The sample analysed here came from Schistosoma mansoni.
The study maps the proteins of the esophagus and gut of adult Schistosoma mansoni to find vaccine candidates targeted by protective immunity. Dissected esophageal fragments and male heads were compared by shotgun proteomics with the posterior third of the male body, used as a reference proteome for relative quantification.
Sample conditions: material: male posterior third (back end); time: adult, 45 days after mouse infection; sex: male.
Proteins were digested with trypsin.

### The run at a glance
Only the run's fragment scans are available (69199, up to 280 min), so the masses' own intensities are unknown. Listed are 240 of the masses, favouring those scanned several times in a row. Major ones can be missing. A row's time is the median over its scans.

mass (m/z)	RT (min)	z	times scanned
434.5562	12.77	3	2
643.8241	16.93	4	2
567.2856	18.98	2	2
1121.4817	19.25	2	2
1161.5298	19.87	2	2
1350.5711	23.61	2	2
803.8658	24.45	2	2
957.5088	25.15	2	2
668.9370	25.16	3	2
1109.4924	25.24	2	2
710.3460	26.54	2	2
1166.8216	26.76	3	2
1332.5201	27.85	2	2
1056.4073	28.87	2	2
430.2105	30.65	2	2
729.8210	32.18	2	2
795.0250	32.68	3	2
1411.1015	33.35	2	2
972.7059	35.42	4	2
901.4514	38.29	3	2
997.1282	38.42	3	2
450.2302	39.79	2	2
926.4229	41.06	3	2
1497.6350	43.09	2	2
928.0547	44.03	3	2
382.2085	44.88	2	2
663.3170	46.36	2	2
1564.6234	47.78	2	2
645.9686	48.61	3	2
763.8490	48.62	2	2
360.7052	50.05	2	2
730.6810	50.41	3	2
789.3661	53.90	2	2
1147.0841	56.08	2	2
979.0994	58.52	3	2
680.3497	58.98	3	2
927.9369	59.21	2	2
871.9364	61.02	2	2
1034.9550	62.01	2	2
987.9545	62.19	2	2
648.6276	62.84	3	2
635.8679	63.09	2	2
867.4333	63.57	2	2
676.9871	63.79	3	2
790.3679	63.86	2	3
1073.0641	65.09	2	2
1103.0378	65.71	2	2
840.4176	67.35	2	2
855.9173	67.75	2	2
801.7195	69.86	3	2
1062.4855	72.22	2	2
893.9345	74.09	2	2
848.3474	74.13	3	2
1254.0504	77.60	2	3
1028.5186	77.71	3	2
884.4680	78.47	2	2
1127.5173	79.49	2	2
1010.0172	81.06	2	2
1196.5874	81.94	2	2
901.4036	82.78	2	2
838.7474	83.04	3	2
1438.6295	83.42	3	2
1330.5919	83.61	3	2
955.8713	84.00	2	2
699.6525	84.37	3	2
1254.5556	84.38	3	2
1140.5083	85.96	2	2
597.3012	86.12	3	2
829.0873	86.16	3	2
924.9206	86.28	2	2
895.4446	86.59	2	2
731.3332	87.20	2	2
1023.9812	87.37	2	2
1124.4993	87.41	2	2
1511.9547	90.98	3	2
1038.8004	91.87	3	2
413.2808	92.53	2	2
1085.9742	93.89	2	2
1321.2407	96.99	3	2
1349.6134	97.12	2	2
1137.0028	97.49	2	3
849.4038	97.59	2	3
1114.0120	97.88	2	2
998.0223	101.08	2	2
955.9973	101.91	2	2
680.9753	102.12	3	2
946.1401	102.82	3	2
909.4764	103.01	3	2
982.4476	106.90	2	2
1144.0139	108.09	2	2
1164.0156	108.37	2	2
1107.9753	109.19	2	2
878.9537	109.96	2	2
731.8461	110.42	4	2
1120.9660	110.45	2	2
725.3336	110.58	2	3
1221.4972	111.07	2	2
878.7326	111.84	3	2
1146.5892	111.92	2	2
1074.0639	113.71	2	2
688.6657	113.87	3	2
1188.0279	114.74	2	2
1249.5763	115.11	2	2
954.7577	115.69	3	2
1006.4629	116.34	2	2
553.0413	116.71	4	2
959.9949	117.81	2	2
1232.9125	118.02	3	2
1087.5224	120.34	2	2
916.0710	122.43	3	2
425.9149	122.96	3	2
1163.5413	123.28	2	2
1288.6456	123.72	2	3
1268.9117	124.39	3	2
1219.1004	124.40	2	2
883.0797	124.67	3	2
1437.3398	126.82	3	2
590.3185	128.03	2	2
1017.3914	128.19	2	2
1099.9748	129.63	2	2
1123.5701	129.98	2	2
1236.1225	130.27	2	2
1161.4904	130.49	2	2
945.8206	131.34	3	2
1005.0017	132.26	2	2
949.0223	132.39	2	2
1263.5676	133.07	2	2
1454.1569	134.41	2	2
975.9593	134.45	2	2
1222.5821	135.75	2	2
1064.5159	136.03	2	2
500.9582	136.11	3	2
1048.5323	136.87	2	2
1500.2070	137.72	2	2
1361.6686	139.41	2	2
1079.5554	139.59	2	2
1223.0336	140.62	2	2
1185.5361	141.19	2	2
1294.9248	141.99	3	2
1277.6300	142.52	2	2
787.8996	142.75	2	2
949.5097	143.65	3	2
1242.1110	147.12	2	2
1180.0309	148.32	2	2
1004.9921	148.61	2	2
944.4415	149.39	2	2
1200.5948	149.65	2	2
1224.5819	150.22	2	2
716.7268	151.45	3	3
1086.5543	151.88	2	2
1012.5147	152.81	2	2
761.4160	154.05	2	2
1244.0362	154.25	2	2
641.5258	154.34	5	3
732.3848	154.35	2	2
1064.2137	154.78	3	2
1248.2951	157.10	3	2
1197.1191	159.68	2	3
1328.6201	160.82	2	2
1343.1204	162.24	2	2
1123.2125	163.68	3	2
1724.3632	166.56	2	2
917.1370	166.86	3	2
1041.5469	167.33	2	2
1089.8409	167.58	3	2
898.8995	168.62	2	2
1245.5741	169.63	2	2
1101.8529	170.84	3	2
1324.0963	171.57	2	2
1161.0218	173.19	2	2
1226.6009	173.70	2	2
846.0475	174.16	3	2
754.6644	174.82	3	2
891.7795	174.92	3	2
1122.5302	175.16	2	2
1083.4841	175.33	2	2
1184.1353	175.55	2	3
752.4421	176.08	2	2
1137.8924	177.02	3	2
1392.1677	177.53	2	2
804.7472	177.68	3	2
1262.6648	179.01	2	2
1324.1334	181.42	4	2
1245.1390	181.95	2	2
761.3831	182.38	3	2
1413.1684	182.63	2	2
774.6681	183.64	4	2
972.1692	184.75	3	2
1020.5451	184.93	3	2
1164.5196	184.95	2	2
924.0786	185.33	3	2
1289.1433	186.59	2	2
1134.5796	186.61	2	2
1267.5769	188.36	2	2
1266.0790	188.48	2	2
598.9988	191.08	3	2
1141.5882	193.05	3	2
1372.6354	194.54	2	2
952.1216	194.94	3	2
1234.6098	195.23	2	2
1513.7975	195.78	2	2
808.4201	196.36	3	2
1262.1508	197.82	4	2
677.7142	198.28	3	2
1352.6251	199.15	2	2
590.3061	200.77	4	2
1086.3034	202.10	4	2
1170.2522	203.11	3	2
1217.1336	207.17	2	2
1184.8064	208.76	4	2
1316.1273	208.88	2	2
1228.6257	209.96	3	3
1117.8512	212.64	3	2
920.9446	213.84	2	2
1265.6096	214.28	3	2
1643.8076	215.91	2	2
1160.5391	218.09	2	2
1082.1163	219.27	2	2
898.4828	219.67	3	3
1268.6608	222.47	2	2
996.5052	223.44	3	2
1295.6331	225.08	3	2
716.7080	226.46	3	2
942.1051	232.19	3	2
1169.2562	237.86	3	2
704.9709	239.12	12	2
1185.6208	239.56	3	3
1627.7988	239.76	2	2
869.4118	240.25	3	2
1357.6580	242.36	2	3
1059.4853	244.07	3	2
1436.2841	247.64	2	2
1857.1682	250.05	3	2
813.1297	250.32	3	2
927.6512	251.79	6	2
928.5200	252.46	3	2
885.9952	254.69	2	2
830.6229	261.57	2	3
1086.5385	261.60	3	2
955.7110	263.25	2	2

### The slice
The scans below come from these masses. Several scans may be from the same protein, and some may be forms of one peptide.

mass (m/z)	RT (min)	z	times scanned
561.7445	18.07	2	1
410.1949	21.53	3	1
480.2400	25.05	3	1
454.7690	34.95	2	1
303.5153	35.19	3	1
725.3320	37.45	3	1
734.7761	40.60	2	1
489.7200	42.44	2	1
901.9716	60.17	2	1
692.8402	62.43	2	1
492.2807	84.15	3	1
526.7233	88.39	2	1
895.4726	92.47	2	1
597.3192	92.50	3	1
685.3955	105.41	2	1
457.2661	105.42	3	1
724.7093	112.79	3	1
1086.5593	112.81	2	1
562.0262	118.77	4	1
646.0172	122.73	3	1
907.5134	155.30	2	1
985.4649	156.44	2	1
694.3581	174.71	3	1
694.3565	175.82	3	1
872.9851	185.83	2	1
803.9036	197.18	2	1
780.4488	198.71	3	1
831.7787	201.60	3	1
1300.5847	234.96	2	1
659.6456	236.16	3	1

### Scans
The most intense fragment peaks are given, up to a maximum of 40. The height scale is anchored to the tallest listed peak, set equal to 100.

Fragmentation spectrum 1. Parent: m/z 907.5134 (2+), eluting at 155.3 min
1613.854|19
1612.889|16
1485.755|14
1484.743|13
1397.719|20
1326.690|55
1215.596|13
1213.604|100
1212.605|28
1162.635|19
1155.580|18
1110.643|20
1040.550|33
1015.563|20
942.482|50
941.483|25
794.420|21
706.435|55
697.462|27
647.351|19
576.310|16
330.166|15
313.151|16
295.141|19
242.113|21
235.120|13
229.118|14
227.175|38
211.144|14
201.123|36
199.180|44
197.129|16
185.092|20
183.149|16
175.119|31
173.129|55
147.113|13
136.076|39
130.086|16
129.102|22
Top hit: LILPSQFGTC(+57.02)PVIQIK
Confidence in the match: 0.90
Protein: EGF-like domain-containing protein (A0A3Q0KL90)
Fragment assignments: {"y1-H2O": 129.102, "y1-NH3": 130.086, "y1": 147.113, "a2": 199.180, "b2": 227.175, "y6": 697.462, "y14 2+": 794.420, "y9": 1015.563, "y10": 1162.635}
Likely also present: TVESALGDVFFAAQTTR, 2+, precursor 906.96. Ions: y1 175.119, b2 201.123, b3 330.166, y5 576.310, y6 647.351, y8 941.483, y9 1040.550, y10 1155.580, y11 1212.605

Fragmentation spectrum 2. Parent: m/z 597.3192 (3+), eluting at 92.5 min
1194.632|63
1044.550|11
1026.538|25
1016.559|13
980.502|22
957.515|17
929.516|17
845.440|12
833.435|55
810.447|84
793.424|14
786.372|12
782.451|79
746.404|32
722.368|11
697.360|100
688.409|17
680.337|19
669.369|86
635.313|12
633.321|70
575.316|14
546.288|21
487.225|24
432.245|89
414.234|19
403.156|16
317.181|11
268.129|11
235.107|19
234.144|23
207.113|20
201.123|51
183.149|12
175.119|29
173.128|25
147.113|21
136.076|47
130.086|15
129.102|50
Top hit: NSERPIIFSLSNPTSK
Confidence in the match: 0.99
Protein: Malic enzyme (A0A3Q0KLC0)
Fragment assignments: {"y1-H2O": 129.102, "y1-NH3": 130.086, "y1": 147.113, "int(SL-CO)": 173.128, "int(SL)": 201.123, "int(FS-CO)": 207.113, "y2": 234.144, "int(FS)": 235.107, "y3-H2O": 317.181, "y4-H2O": 414.234, "y4": 432.245, "b4": 487.225, "y5": 546.288, "y6": 633.321, "a6": 669.369, "b6-NH3": 680.337, "b6": 697.360, "y7": 746.404, "a7": 782.451, "b7-NH3": 793.424, "b7": 810.447, "y8": 833.435, "a8": 929.516, "b8": 957.515, "y9": 980.502, "b9-H2O": 1026.538, "b9": 1044.550}

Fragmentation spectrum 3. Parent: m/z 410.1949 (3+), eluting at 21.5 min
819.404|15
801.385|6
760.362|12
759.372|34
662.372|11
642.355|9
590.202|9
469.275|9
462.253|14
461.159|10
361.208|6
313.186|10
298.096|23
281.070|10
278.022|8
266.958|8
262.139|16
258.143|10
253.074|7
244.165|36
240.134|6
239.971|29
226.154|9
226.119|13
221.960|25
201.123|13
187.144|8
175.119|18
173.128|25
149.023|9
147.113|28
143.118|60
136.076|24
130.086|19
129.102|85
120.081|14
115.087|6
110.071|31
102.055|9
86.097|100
Top hit: GIC(+57.02)HYEPQPK
Confidence in the match: 0.90
Protein: Malic enzyme (A0A3Q0KLC0)
Fragment assignments: {"Imm-L/I": 86.097, "Imm-E": 102.055, "Imm-H": 110.071, "y1-H2O": 129.102, "y1-NH3": 130.086, "Imm-Y": 136.076, "a2": 143.118, "y1": 147.113, "y2-H2O": 226.154, "y2": 244.165, "int(C(+57.02)HY)": 461.159, "y4": 469.275, "int(C(+57.02)HYE)": 590.202}

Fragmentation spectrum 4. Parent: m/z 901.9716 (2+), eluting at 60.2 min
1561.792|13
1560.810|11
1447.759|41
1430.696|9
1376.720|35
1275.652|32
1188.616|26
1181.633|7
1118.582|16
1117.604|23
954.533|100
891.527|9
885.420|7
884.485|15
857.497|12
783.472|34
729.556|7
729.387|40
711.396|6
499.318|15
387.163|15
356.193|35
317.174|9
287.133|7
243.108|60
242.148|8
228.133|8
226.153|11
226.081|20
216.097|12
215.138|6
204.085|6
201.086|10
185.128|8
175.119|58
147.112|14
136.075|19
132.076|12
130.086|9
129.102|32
Top hit: NQLATSAYPKPQELSR
Confidence in the match: 0.99
Protein: Signal recognition particle subunit SRP68 (G4VPU6)
Fragment assignments: {"Imm-Y": 136.075, "y1": 175.119, "int(LA)": 185.128, "b2-NH3": 226.081, "int(PK)": 226.153, "int(QL)": 242.148, "b2": 243.108, "b3": 356.193, "y6": 729.387, "y7": 857.497, "y8": 954.533, "y9": 1117.604, "y10": 1188.616, "y11": 1275.652, "y12": 1376.720, "y13": 1447.759, "y14": 1560.810}

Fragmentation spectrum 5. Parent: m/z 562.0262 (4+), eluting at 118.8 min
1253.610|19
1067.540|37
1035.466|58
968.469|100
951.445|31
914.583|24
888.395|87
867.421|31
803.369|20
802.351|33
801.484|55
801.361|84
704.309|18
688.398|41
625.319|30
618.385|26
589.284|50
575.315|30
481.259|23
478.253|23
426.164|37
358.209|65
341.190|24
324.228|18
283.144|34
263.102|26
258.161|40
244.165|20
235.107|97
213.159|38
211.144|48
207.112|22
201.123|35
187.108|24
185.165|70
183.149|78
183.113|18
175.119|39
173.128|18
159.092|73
Top hit: FYDVGAEPIWVTNQFHGHK
Confidence in the match: 0.90
Protein: Ecto-phosphodiesterase (PDE, C4QCZ2)
Fragment assignments: {"Imm-W": 159.092, "a2": 283.144, "y3": 341.190, "b3": 426.164, "y4": 478.253, "y5": 625.319, "y7": 867.421, "y8-NH3": 951.445, "y8": 968.469, "y9": 1067.540, "y10": 1253.610}
Likely also present: IPIIIGTLER, 2+, precursor 562.86. Ions: y1 175.119, b2 211.144, b3 324.228, y5 575.315, y6 688.398, y7 801.484

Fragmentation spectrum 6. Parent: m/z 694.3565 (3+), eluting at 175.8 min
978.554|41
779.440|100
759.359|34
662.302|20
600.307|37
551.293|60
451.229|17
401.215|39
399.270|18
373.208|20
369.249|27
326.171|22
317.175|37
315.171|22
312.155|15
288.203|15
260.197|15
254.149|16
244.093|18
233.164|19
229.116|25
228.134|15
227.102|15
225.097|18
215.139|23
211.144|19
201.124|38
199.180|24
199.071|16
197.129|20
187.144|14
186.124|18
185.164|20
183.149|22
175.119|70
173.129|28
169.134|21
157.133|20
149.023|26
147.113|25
Top hit: SHINVPFSC(+57.02)FIGTLVYAR
Confidence in the match: 0.90
Protein: Tetraspanin (A0A3Q0KLX7)
Fragment assignments: {"y1": 175.119, "b2": 225.097, "b5": 551.293, "y7": 779.440}

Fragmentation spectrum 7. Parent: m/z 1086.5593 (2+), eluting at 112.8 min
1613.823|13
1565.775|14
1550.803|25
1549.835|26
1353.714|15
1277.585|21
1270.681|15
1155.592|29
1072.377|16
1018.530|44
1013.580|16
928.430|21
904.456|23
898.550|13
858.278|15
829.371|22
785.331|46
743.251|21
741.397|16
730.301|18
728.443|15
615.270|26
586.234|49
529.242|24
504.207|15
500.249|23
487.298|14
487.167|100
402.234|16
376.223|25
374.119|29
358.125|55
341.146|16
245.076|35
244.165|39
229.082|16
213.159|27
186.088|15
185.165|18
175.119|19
Top hit: VIYLHDYIHPNEYISAPK
Confidence in the match: 0.90
Protein: Ecto-phosphodiesterase (PDE, C4QCZ2)
Fragment assignments: {"a2": 185.165, "b2": 213.159, "y2": 244.165, "int(PNE)": 341.146, "b3": 376.223, "y4": 402.234, "int(PNEY)": 504.207, "int(YLHD)": 529.242, "b6": 741.397, "b7": 904.456, "y9": 1018.530, "y10": 1155.592}
Likely also present: NADMEPVM(+15.99)QEDAVQIAAVAR, 2+, precursor 1087.51. Ions: y1 175.119, b2 186.088, y5 487.298, y7 728.443, y9 898.550, y10 1013.580, y12 1270.681, y15 1613.823

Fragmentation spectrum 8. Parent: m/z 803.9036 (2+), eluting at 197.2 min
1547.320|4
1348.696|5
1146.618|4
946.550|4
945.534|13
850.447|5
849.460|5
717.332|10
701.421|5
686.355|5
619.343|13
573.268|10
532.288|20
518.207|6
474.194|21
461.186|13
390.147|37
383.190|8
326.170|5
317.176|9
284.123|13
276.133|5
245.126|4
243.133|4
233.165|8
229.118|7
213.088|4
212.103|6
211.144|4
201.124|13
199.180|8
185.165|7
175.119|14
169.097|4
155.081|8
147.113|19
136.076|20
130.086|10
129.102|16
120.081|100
Top hit: C(+39.99)VFAGGSPFNDVLLK
Confidence in the match: 0.40
Protein: Malic enzyme (A0A3Q0KLC0), if the peptide is right
Fragment assignments: {"Imm-F": 120.081, "y1-H2O": 129.102, "y1-NH3": 130.086, "y1": 147.113, "int(PF)": 245.126, "int(FAG)": 276.133, "b3": 390.147, "b4": 461.186, "int(PFND)": 474.194, "b5": 518.207, "int(PFNDV)": 573.268, "int(PFNDVL)": 686.355, "y6": 701.421, "y8": 945.534, "y11": 1146.618}

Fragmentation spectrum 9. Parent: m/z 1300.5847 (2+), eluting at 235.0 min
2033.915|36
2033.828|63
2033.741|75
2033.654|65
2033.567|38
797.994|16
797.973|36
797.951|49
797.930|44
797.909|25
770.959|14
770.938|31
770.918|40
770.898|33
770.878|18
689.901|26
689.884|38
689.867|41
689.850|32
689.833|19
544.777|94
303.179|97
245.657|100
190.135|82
Top hit: VELC(+57.02)KFTIYRYQC(+57.02)C(+57.02)ESC(+57.02)QR
Confidence in the match: 0.60
Protein: Putative adamts (A disintegrin and metalloprotease) (A0A3Q0KP96), if the peptide is right
Fragment assignments: {"y2": 303.179, "b15-NH3": 2033.915}

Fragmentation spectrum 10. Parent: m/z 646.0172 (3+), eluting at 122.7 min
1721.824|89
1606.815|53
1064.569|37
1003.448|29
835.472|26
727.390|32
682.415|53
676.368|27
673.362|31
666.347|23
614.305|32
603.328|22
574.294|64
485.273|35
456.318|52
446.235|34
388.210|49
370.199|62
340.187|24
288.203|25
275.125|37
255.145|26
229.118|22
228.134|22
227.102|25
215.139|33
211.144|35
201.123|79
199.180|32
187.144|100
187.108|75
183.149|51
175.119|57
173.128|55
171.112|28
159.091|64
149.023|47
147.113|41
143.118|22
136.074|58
Top hit: HHIPEILNNWPEPIVK
Confidence in the match: 0.90
Protein: Malic enzyme (A0A3Q0KLC0)
Fragment assignments: {"y1": 147.113, "Imm-W": 159.091, "b2": 275.125, "int(IPE)": 340.187, "b3-H2O": 370.199, "b3": 388.210, "y4": 456.318, "b5": 614.305, "y6": 682.415, "b6": 727.390}
Likely also present: TLDSWRDEFLVQSSPR, 3+, precursor 645.99. Ions: y1 175.119, b2 215.139, y4 446.235, y5 574.294, y6 673.362, b8 1003.448, y14 1721.824

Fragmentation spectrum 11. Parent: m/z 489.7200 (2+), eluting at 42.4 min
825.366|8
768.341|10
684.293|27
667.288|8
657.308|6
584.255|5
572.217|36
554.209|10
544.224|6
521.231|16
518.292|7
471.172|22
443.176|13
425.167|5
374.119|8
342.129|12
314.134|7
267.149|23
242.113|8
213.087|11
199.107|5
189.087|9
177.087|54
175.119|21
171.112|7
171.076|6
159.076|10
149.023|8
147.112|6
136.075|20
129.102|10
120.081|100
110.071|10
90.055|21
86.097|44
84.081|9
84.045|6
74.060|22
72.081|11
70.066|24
Top hit: FFYGSSDR
Confidence in the match: 0.90
Protein: Ecto-phosphodiesterase (PDE, C4QCZ2)
Fragment assignments: {"Imm-F": 120.081, "Imm-Y": 136.075, "y1": 175.119, "a2": 267.149, "y5": 521.231, "b5-H2O": 584.255, "y6": 684.293}

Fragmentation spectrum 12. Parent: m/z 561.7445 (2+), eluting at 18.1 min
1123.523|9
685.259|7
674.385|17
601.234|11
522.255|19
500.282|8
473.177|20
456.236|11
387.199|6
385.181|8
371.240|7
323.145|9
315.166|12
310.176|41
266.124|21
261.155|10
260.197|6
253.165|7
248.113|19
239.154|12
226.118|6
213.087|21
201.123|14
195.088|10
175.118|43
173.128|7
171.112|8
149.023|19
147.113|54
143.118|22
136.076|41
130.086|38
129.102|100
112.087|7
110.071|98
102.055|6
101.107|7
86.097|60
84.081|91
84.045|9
Top hit: GAHGYDPDYK
Confidence in the match: 0.99
Protein: Ecto-phosphodiesterase (PDE, C4QCZ2)
Fragment assignments: {"Imm-K-NH3": 84.081, "Imm-K": 101.107, "Imm-H": 110.071, "y1-H2O": 129.102, "y1-NH3": 130.086, "Imm-Y": 136.076, "y1": 147.113, "b3-H2O": 248.113, "b3": 266.124, "y2": 310.176, "b4": 323.145, "int(HGYD)": 473.177, "y4": 522.255, "b6": 601.234}

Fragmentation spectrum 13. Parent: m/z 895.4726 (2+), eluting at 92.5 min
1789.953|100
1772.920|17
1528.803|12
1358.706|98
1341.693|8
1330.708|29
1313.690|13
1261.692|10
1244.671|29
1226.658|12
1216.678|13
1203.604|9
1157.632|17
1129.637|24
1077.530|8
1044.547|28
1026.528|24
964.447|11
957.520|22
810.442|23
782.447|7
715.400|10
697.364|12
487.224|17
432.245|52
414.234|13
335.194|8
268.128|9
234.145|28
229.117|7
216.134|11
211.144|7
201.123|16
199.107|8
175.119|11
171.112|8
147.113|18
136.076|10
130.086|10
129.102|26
The same neutral mass as scan 2, at another charge and at about the same time. The peaks in common include scan 2's b4, b6, b7, b8, b9, y1, y2 and y4.
Top hit: NSERPIIFSLSNPTSK
Confidence in the match: 0.99
Protein: Malic enzyme (A0A3Q0KLC0)
Fragment assignments: {"y1-H2O": 129.102, "y1-NH3": 130.086, "y1": 147.113, "int(PT-CO)": 171.112, "int(PT)": 199.107, "int(SL)": 201.123, "int(PI)": 211.144, "y2-H2O": 216.134, "y2": 234.145, "y3": 335.194, "y4-H2O": 414.234, "y4": 432.245, "b4": 487.224, "b6": 697.364, "a7": 782.447, "b7": 810.442, "b8": 957.520, "b9-H2O": 1026.528, "b9": 1044.547, "a10": 1129.637, "b10": 1157.632, "b11-H2O": 1226.658, "b11": 1244.671, "a12": 1330.708, "b12-NH3": 1341.693, "b12": 1358.706, "parent": 1789.953}

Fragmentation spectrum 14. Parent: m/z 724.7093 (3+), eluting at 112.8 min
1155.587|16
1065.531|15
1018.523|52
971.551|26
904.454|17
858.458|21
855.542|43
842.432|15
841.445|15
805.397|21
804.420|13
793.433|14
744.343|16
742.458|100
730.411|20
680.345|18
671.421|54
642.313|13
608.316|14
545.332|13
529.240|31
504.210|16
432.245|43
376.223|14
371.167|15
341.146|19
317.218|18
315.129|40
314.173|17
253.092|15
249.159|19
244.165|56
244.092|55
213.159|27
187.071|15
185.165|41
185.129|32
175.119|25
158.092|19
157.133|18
The same neutral mass as scan 7, in a different charge state and at about the same time. Shared peaks include that scan's b2, b3, b7, y2, y9 and y10.
Top hit: VIYLHDYIHPNEYISAPK
Confidence in the match: 0.90
Protein: Ecto-phosphodiesterase (PDE, C4QCZ2)
Fragment assignments: {"a2": 185.165, "b2": 213.159, "y2": 244.165, "y5-H2O 2+": 249.159, "int(PNE)": 341.146, "b3": 376.223, "int(PNEY)": 504.210, "int(YLHD)": 529.240, "b7": 904.454, "y9": 1018.523, "y10": 1155.587}

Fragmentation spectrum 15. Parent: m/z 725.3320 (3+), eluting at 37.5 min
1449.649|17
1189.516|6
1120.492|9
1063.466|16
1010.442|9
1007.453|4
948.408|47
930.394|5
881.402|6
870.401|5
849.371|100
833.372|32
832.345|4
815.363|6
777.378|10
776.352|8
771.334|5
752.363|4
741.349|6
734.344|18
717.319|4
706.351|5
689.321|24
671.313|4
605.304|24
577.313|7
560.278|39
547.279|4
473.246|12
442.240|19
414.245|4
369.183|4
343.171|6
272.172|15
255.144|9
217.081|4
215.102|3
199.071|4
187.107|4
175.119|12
Top hit: none found

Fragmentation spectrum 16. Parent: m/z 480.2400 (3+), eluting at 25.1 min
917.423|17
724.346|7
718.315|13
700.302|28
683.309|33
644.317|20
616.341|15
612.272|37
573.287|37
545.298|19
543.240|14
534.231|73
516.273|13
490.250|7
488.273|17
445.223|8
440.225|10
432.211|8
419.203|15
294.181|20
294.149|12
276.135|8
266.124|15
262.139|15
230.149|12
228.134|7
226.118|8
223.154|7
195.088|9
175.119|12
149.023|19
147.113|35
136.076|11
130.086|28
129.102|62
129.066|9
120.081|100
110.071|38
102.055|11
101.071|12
Top hit: AGHIHGAASDEVFK
Confidence in the match: 0.99
Protein: Ecto-phosphodiesterase (PDE, C4QCZ2)
Fragment assignments: {"a2": 101.071, "Imm-E": 102.055, "Imm-H": 110.071, "Imm-F": 120.081, "b2": 129.066, "y1-H2O": 129.102, "y1-NH3": 130.086, "y1": 147.113, "int(GH)": 195.088, "b3": 266.124, "y2": 294.181, "a5": 488.273, "b5": 516.273, "a6": 545.298, "b6": 573.287, "b7": 644.317, "y6": 724.346, "b10": 917.423}

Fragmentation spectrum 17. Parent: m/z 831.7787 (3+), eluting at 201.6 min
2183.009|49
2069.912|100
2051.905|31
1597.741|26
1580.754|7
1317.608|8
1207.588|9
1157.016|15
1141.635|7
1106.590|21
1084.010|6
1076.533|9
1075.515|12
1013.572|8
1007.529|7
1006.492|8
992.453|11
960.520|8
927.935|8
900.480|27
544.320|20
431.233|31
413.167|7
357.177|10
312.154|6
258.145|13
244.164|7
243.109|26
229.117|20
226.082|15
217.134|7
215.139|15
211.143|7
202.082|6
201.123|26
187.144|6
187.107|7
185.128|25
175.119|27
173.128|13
Top hit: NQAPDGLTLLSELQLDQLLGQAR
Confidence in the match: 0.90
Protein: Signal recognition particle subunit SRP68 (G4VPU6)
Fragment assignments: {"y1": 175.119, "b2-NH3": 226.082, "b2": 243.109, "int(QLD)": 357.177, "y4": 431.233, "y5": 544.320, "y9": 1013.572, "y10": 1141.635}

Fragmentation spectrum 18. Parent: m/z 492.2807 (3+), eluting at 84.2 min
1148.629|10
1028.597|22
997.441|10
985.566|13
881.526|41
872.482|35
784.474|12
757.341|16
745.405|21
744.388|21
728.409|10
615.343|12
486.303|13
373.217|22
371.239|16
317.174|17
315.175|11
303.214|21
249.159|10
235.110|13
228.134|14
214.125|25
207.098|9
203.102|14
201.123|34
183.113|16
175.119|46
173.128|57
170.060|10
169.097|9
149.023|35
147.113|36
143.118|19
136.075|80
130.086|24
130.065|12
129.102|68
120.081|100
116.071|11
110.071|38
Top hit: LNVYLKEELPTR
Confidence in the match: 0.99
Protein: Ecto-phosphodiesterase (PDE, C4QCZ2)
Fragment assignments: {"Imm-Y": 136.075, "y1": 175.119, "b2": 228.134, "y3": 373.217, "y4": 486.303, "y5": 615.343, "y6": 744.388, "y7": 872.482, "y8": 985.566, "y9": 1148.629}

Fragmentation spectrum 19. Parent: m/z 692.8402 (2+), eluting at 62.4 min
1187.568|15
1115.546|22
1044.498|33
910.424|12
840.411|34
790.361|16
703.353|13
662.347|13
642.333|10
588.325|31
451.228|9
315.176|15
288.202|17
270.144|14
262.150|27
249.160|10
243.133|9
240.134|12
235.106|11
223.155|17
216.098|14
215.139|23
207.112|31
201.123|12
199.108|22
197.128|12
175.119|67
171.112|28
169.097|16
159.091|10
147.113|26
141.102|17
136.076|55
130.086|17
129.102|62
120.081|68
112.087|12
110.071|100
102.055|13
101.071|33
Top hit: TPAAGFHDWVQR
Confidence in the match: 0.99
Protein: Putative adamts (A disintegrin and metalloprotease) (A0A3Q0KP96)
Fragment assignments: {"Imm-Q": 101.071, "Imm-H": 110.071, "Imm-R-NH3": 112.087, "Imm-F": 120.081, "int(PA-CO)": 141.102, "Imm-W": 159.091, "int(PA)": 169.097, "a2": 171.112, "y1": 175.119, "b2": 199.108, "int(PAA)": 240.134, "b3": 270.144, "y4": 588.325, "y5": 703.353, "y6": 840.411, "y8": 1044.498, "y9": 1115.546}

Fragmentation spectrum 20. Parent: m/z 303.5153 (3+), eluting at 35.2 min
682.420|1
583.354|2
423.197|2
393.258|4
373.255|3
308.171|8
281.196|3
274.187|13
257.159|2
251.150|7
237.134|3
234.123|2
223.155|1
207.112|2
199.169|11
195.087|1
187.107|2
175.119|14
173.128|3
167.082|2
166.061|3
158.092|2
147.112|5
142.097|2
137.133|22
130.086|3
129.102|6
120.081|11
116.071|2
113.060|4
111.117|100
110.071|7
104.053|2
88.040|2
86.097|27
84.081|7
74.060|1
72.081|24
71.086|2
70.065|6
Top hit: LHGIDVVR
Confidence in the match: 0.99
Protein: Malic enzyme (A0A3Q0KLC0)
Fragment assignments: {"Imm-V": 72.081, "Imm-L/I": 86.097, "Imm-D": 88.040, "Imm-H": 110.071, "y1-NH3": 158.092, "y1": 175.119, "a2": 223.155, "b2": 251.150, "y2-NH3": 257.159, "y2": 274.187, "b3": 308.171, "y3": 373.255, "int(HGID)": 423.197, "y5-H2O": 583.354}

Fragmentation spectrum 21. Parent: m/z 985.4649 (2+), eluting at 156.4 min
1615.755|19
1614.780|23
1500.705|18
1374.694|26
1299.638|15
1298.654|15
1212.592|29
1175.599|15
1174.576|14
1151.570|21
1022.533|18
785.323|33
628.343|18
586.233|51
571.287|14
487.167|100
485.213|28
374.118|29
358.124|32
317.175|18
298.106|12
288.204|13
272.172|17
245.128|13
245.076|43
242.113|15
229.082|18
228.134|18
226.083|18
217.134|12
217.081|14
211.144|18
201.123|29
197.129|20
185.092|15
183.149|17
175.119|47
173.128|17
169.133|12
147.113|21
Top hit: NQINSDFEYFVNLNPR
Confidence in the match: 0.90
Protein: Putative cullin (G4VPI9)
Fragment assignments: {"y1": 175.119, "b2-NH3": 226.083, "y2": 272.172, "y8": 1022.533, "y9": 1151.570, "y10": 1298.654, "y12": 1500.705, "y13": 1614.780}

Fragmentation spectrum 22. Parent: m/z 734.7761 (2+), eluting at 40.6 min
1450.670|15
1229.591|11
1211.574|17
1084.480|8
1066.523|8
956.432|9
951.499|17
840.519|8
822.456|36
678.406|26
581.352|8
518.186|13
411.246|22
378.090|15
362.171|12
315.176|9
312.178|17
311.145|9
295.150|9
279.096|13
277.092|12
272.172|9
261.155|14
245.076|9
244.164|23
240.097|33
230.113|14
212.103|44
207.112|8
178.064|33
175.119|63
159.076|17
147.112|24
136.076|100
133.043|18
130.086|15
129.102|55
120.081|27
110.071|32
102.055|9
Top hit: C(+57.02)C(+57.02)GATSYM(+15.99)DYPK
Confidence in the match: 0.90
Protein: Tetraspanin (A0A3Q0KLX7)
Fragment assignments: {"y1-H2O": 129.102, "y1-NH3": 130.086, "a1": 133.043, "Imm-Y": 136.076, "y1": 147.112, "int(GAT-H2O)": 212.103, "int(GAT)": 230.113, "y2": 244.164, "b3": 378.090, "y8-CH4SO": 956.432}

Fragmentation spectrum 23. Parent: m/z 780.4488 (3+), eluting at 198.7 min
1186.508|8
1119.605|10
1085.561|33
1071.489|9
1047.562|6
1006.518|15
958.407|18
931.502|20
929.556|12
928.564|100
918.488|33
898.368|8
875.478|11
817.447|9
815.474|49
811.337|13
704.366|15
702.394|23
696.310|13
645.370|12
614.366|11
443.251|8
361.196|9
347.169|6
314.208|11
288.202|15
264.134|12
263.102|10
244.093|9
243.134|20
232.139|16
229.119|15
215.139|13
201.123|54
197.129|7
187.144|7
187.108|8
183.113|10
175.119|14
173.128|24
Top hit: (-17.03)-QLLGIHGLLPPSVLTLDQQVSK
Confidence in the match: 0.90
Protein: Malic enzyme (A0A3Q0KLC0)
Fragment assignments: {"a2": 197.129, "int(VLT)": 314.208, "int(LTLD)": 443.251, "b6": 645.370, "b7": 702.394, "y6": 704.366, "b8": 815.474, "y7": 817.447, "y8": 918.488, "b9": 928.564}

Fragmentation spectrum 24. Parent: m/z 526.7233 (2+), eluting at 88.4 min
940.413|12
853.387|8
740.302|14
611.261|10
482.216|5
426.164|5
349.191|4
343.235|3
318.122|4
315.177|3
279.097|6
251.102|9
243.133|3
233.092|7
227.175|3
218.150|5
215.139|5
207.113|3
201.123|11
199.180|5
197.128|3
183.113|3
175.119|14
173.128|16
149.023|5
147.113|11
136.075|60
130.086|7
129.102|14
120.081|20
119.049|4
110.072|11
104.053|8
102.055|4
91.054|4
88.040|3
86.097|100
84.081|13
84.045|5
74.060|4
Top hit: YDYFDMAK
Confidence in the match: 0.99
Protein: Ecto-phosphodiesterase (PDE, C4QCZ2)
Fragment assignments: {"Imm-K-NH3": 84.081, "Imm-D": 88.040, "Imm-M": 104.053, "Imm-F": 120.081, "y1-H2O": 129.102, "y1-NH3": 130.086, "Imm-Y": 136.075, "y1": 147.113, "y2-NH3": 201.123, "y2": 218.150, "a2": 251.102, "b2": 279.097, "y3": 349.191, "int(DYF)": 426.164}
Likely also present: ISIEEFC(+57.02)R, 2+, precursor 527.25. Ions: y1 175.119, y3 482.216, y4 611.261, y5 740.302, y6 853.387, y7 940.413

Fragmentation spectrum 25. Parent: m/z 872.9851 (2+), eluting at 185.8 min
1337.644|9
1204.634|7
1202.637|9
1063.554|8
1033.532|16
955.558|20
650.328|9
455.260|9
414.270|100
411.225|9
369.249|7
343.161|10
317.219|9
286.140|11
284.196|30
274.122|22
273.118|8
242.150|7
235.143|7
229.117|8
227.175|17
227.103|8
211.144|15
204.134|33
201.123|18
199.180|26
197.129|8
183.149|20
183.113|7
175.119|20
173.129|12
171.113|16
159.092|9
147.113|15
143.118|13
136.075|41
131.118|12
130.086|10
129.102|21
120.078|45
Top hit: ILGLGDLGAYGMGIPIGK
Confidence in the match: 0.90
Protein: Malic enzyme (A0A3Q0KLC0)
Fragment assignments: {"y1-H2O": 129.102, "y1-NH3": 130.086, "Imm-Y": 136.075, "int(LG-CO)": 143.118, "y1": 147.113, "int(LG)": 171.113, "int(IP-CO)": 183.149, "a2": 199.180, "int(DL-CO)": 201.123, "y2": 204.134, "int(IP)": 211.144, "b2": 227.175, "int(DL)": 229.117, "int(LGA)": 242.150, "b3": 284.196, "int(LGD)": 286.140, "y3": 317.219, "int(GLGD)": 343.161, "y4": 414.270, "y11": 1063.554}

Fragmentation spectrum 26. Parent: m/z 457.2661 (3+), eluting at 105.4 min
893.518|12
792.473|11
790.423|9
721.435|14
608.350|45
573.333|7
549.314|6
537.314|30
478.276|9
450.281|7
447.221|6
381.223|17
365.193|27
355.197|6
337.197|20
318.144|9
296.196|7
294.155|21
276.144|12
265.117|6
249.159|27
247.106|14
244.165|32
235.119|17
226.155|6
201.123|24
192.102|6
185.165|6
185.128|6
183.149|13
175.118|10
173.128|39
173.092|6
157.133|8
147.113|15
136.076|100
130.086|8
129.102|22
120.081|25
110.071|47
Top hit: LSLYTALAGVHPK
Confidence in the match: 0.99
Protein: Malic enzyme (A0A3Q0KLC0)
Fragment assignments: {"Imm-H": 110.071, "y1-H2O": 129.102, "y1-NH3": 130.086, "Imm-Y": 136.076, "y1": 147.113, "int(AL-CO)": 157.133, "int(TA)": 173.092, "a2": 173.128, "int(AL)": 185.128, "b2": 201.123, "y2-H2O": 226.155, "int(HP)": 235.119, "y2": 244.165, "int(YT-H2O)": 247.106, "int(YT)": 265.117, "int(GVH)": 294.155, "b3-H2O": 296.196, "int(AGVH)": 365.193, "y3": 381.223, "y5": 537.314, "y6": 608.350, "y7": 721.435, "y8": 792.473, "y9": 893.518}

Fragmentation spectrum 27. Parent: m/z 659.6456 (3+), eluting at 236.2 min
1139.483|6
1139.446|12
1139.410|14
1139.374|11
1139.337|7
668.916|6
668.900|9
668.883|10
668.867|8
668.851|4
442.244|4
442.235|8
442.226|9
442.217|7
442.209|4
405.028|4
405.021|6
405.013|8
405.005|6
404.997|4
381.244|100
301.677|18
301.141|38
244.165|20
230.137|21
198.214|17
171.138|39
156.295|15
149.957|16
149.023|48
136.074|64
Top hit: unknown

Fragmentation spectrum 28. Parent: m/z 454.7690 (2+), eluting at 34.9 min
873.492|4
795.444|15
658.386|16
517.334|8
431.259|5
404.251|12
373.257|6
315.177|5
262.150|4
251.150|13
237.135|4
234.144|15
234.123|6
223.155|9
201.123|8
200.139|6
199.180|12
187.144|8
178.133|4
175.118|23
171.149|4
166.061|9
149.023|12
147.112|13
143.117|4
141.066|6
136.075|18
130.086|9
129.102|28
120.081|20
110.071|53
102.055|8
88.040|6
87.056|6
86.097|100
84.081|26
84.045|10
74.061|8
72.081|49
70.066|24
The same neutral mass as scan 20, in a different charge state and at about the same time. The peaks in common include that scan's b2, y1 and y3.
Top hit: LHGIDVVR
Confidence in the match: 0.98
Protein: Malic enzyme (A0A3Q0KLC0)
Fragment assignments: {"Imm-V": 72.081, "Imm-L/I": 86.097, "Imm-D": 88.040, "Imm-H": 110.071, "y1": 175.118, "a2": 223.155, "b2": 251.150, "y3": 373.257, "y6": 658.386, "y7": 795.444}

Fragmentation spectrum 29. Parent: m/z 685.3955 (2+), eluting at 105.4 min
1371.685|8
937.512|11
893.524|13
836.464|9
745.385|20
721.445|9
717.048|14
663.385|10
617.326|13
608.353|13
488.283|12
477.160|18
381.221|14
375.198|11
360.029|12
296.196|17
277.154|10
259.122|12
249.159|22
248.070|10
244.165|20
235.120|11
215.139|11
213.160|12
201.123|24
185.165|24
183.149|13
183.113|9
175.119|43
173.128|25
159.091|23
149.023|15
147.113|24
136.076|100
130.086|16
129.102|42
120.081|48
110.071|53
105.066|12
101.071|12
The same neutral mass as scan 26, at another charge and at about the same time. The peaks in common include that scan's b2, y1, y2, y3, y6, y7 and y9.
Top hit: LSLYTALAGVHPK
Confidence in the match: 0.99
Protein: Malic enzyme (A0A3Q0KLC0)
Fragment assignments: {"Imm-H": 110.071, "y1-H2O": 129.102, "y1-NH3": 130.086, "Imm-Y": 136.076, "y1": 147.113, "a2": 173.128, "b2-H2O": 183.113, "b2": 201.123, "int(HP)": 235.120, "y2": 244.165, "int(LY-CO)": 249.159, "int(LY)": 277.154, "b3-H2O": 296.196, "y3": 381.221, "y6": 608.353, "y7": 721.445, "y9": 893.524}

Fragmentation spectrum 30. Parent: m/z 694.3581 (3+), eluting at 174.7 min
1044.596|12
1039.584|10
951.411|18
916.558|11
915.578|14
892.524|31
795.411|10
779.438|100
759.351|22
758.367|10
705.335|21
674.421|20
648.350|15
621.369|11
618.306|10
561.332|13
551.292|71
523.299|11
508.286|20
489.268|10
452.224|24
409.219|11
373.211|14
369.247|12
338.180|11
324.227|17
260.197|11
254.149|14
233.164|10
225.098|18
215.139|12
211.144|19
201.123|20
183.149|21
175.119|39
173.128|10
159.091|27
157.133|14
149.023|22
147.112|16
Same precursor as scan 6. The peaks in common include that scan's b2, b5, y1 and y7.
Top hit: SHINVPFSC(+57.02)FIGTLVYAR
Confidence in the match: 0.99
Protein: Tetraspanin (A0A3Q0KLX7)
Fragment assignments: {"y1": 175.119, "int(TL)": 215.139, "b2": 225.098, "b3": 338.180, "y3": 409.219, "b4": 452.224, "y4": 508.286, "a5": 523.299, "b5": 551.292, "y5": 621.369, "b6": 648.350, "y7": 779.438, "b7": 795.411, "y8": 892.524, "y9": 1039.584}

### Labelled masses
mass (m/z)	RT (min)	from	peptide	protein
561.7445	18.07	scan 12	GAHGYDPDYK	PDE
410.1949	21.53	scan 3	GIC(+57.02)HYEPQPK	Malic enzyme (A0A3Q0KLC0)
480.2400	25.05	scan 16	AGHIHGAASDEVFK	PDE
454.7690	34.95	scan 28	LHGIDVVR	Malic enzyme (A0A3Q0KLC0)
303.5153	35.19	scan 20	LHGIDVVR	Malic enzyme (A0A3Q0KLC0)
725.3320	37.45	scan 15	unknown	-
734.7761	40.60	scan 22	C(+57.02)C(+57.02)GATSYM(+15.99)DYPK	Tetraspanin (A0A3Q0KLX7)
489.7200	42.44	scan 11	FFYGSSDR	PDE
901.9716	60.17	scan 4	NQLATSAYPKPQELSR	Signal recognition particle subunit SRP68 (G4VPU6)
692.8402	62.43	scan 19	TPAAGFHDWVQR	Putative adamts (A disintegrin and metalloprotease) (A0A3Q0KP96)
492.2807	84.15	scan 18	LNVYLKEELPTR	PDE
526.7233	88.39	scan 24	YDYFDMAK	PDE
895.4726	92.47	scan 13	NSERPIIFSLSNPTSK	Malic enzyme (A0A3Q0KLC0)
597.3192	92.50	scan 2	NSERPIIFSLSNPTSK	Malic enzyme (A0A3Q0KLC0)
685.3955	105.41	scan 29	LSLYTALAGVHPK	Malic enzyme (A0A3Q0KLC0)
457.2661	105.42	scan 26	LSLYTALAGVHPK	Malic enzyme (A0A3Q0KLC0)
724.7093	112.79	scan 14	VIYLHDYIHPNEYISAPK	PDE
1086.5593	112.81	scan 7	VIYLHDYIHPNEYISAPK	PDE
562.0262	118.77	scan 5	FYDVGAEPIWVTNQFHGHK	PDE
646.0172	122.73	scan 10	HHIPEILNNWPEPIVK	Malic enzyme (A0A3Q0KLC0)
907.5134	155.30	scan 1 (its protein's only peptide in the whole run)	LILPSQFGTC(+57.02)PVIQIK	EGF-like domain-containing protein (A0A3Q0KL90) (rests on one peptide)
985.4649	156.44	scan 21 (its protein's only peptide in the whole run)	NQINSDFEYFVNLNPR	Putative cullin (G4VPI9) (rests on one peptide)
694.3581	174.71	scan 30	SHINVPFSC(+57.02)FIGTLVYAR	Tetraspanin (A0A3Q0KLX7)
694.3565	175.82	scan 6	SHINVPFSC(+57.02)FIGTLVYAR	Tetraspanin (A0A3Q0KLX7)
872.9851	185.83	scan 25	ILGLGDLGAYGMGIPIGK	Malic enzyme (A0A3Q0KLC0)
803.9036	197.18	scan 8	C(+39.99)VFAGGSPFNDVLLK (only a guess)	Malic enzyme (A0A3Q0KLC0), if the peptide is right
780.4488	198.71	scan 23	(-17.03)-QLLGIHGLLPPSVLTLDQQVSK	Malic enzyme (A0A3Q0KLC0)
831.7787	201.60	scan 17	NQAPDGLTLLSELQLDQLLGQAR	Signal recognition particle subunit SRP68 (G4VPU6)
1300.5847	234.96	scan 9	VELC(+57.02)KFTIYRYQC(+57.02)C(+57.02)ESC(+57.02)QR (uncertain)	Putative adamts (A disintegrin and metalloprotease) (A0A3Q0KP96), if the peptide is right
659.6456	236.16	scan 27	unknown	-

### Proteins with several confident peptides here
- Scans 2, 3, 10, 13, 20, 23, 25, 26, 28 and 29: 7 peptides of Malic enzyme (A0A3Q0KLC0). These scans cover residues 42-49, 65-86, 160-175, 185-215, 429-444 and 560-569 of its 603 residues. Scan 8 may belong here too.
- Scans 4 and 17: 2 peptides of Signal recognition particle subunit SRP68 (G4VPU6). These scans cover residues 220-242 and 386-401 of its 637 residues.
- Scans 5, 7, 11, 12, 14, 16, 18 and 24: 7 peptides of Ecto-phosphodiesterase (PDE, C4QCZ2). These scans cover residues 49-56, 131-149, 209-222, 266-283, 313-332 and 360-369 of its 458 residues.
- Scans 6, 22 and 30: 2 peptides of Tetraspanin (A0A3Q0KLX7). These scans cover residues 145-174 of its 224 residues.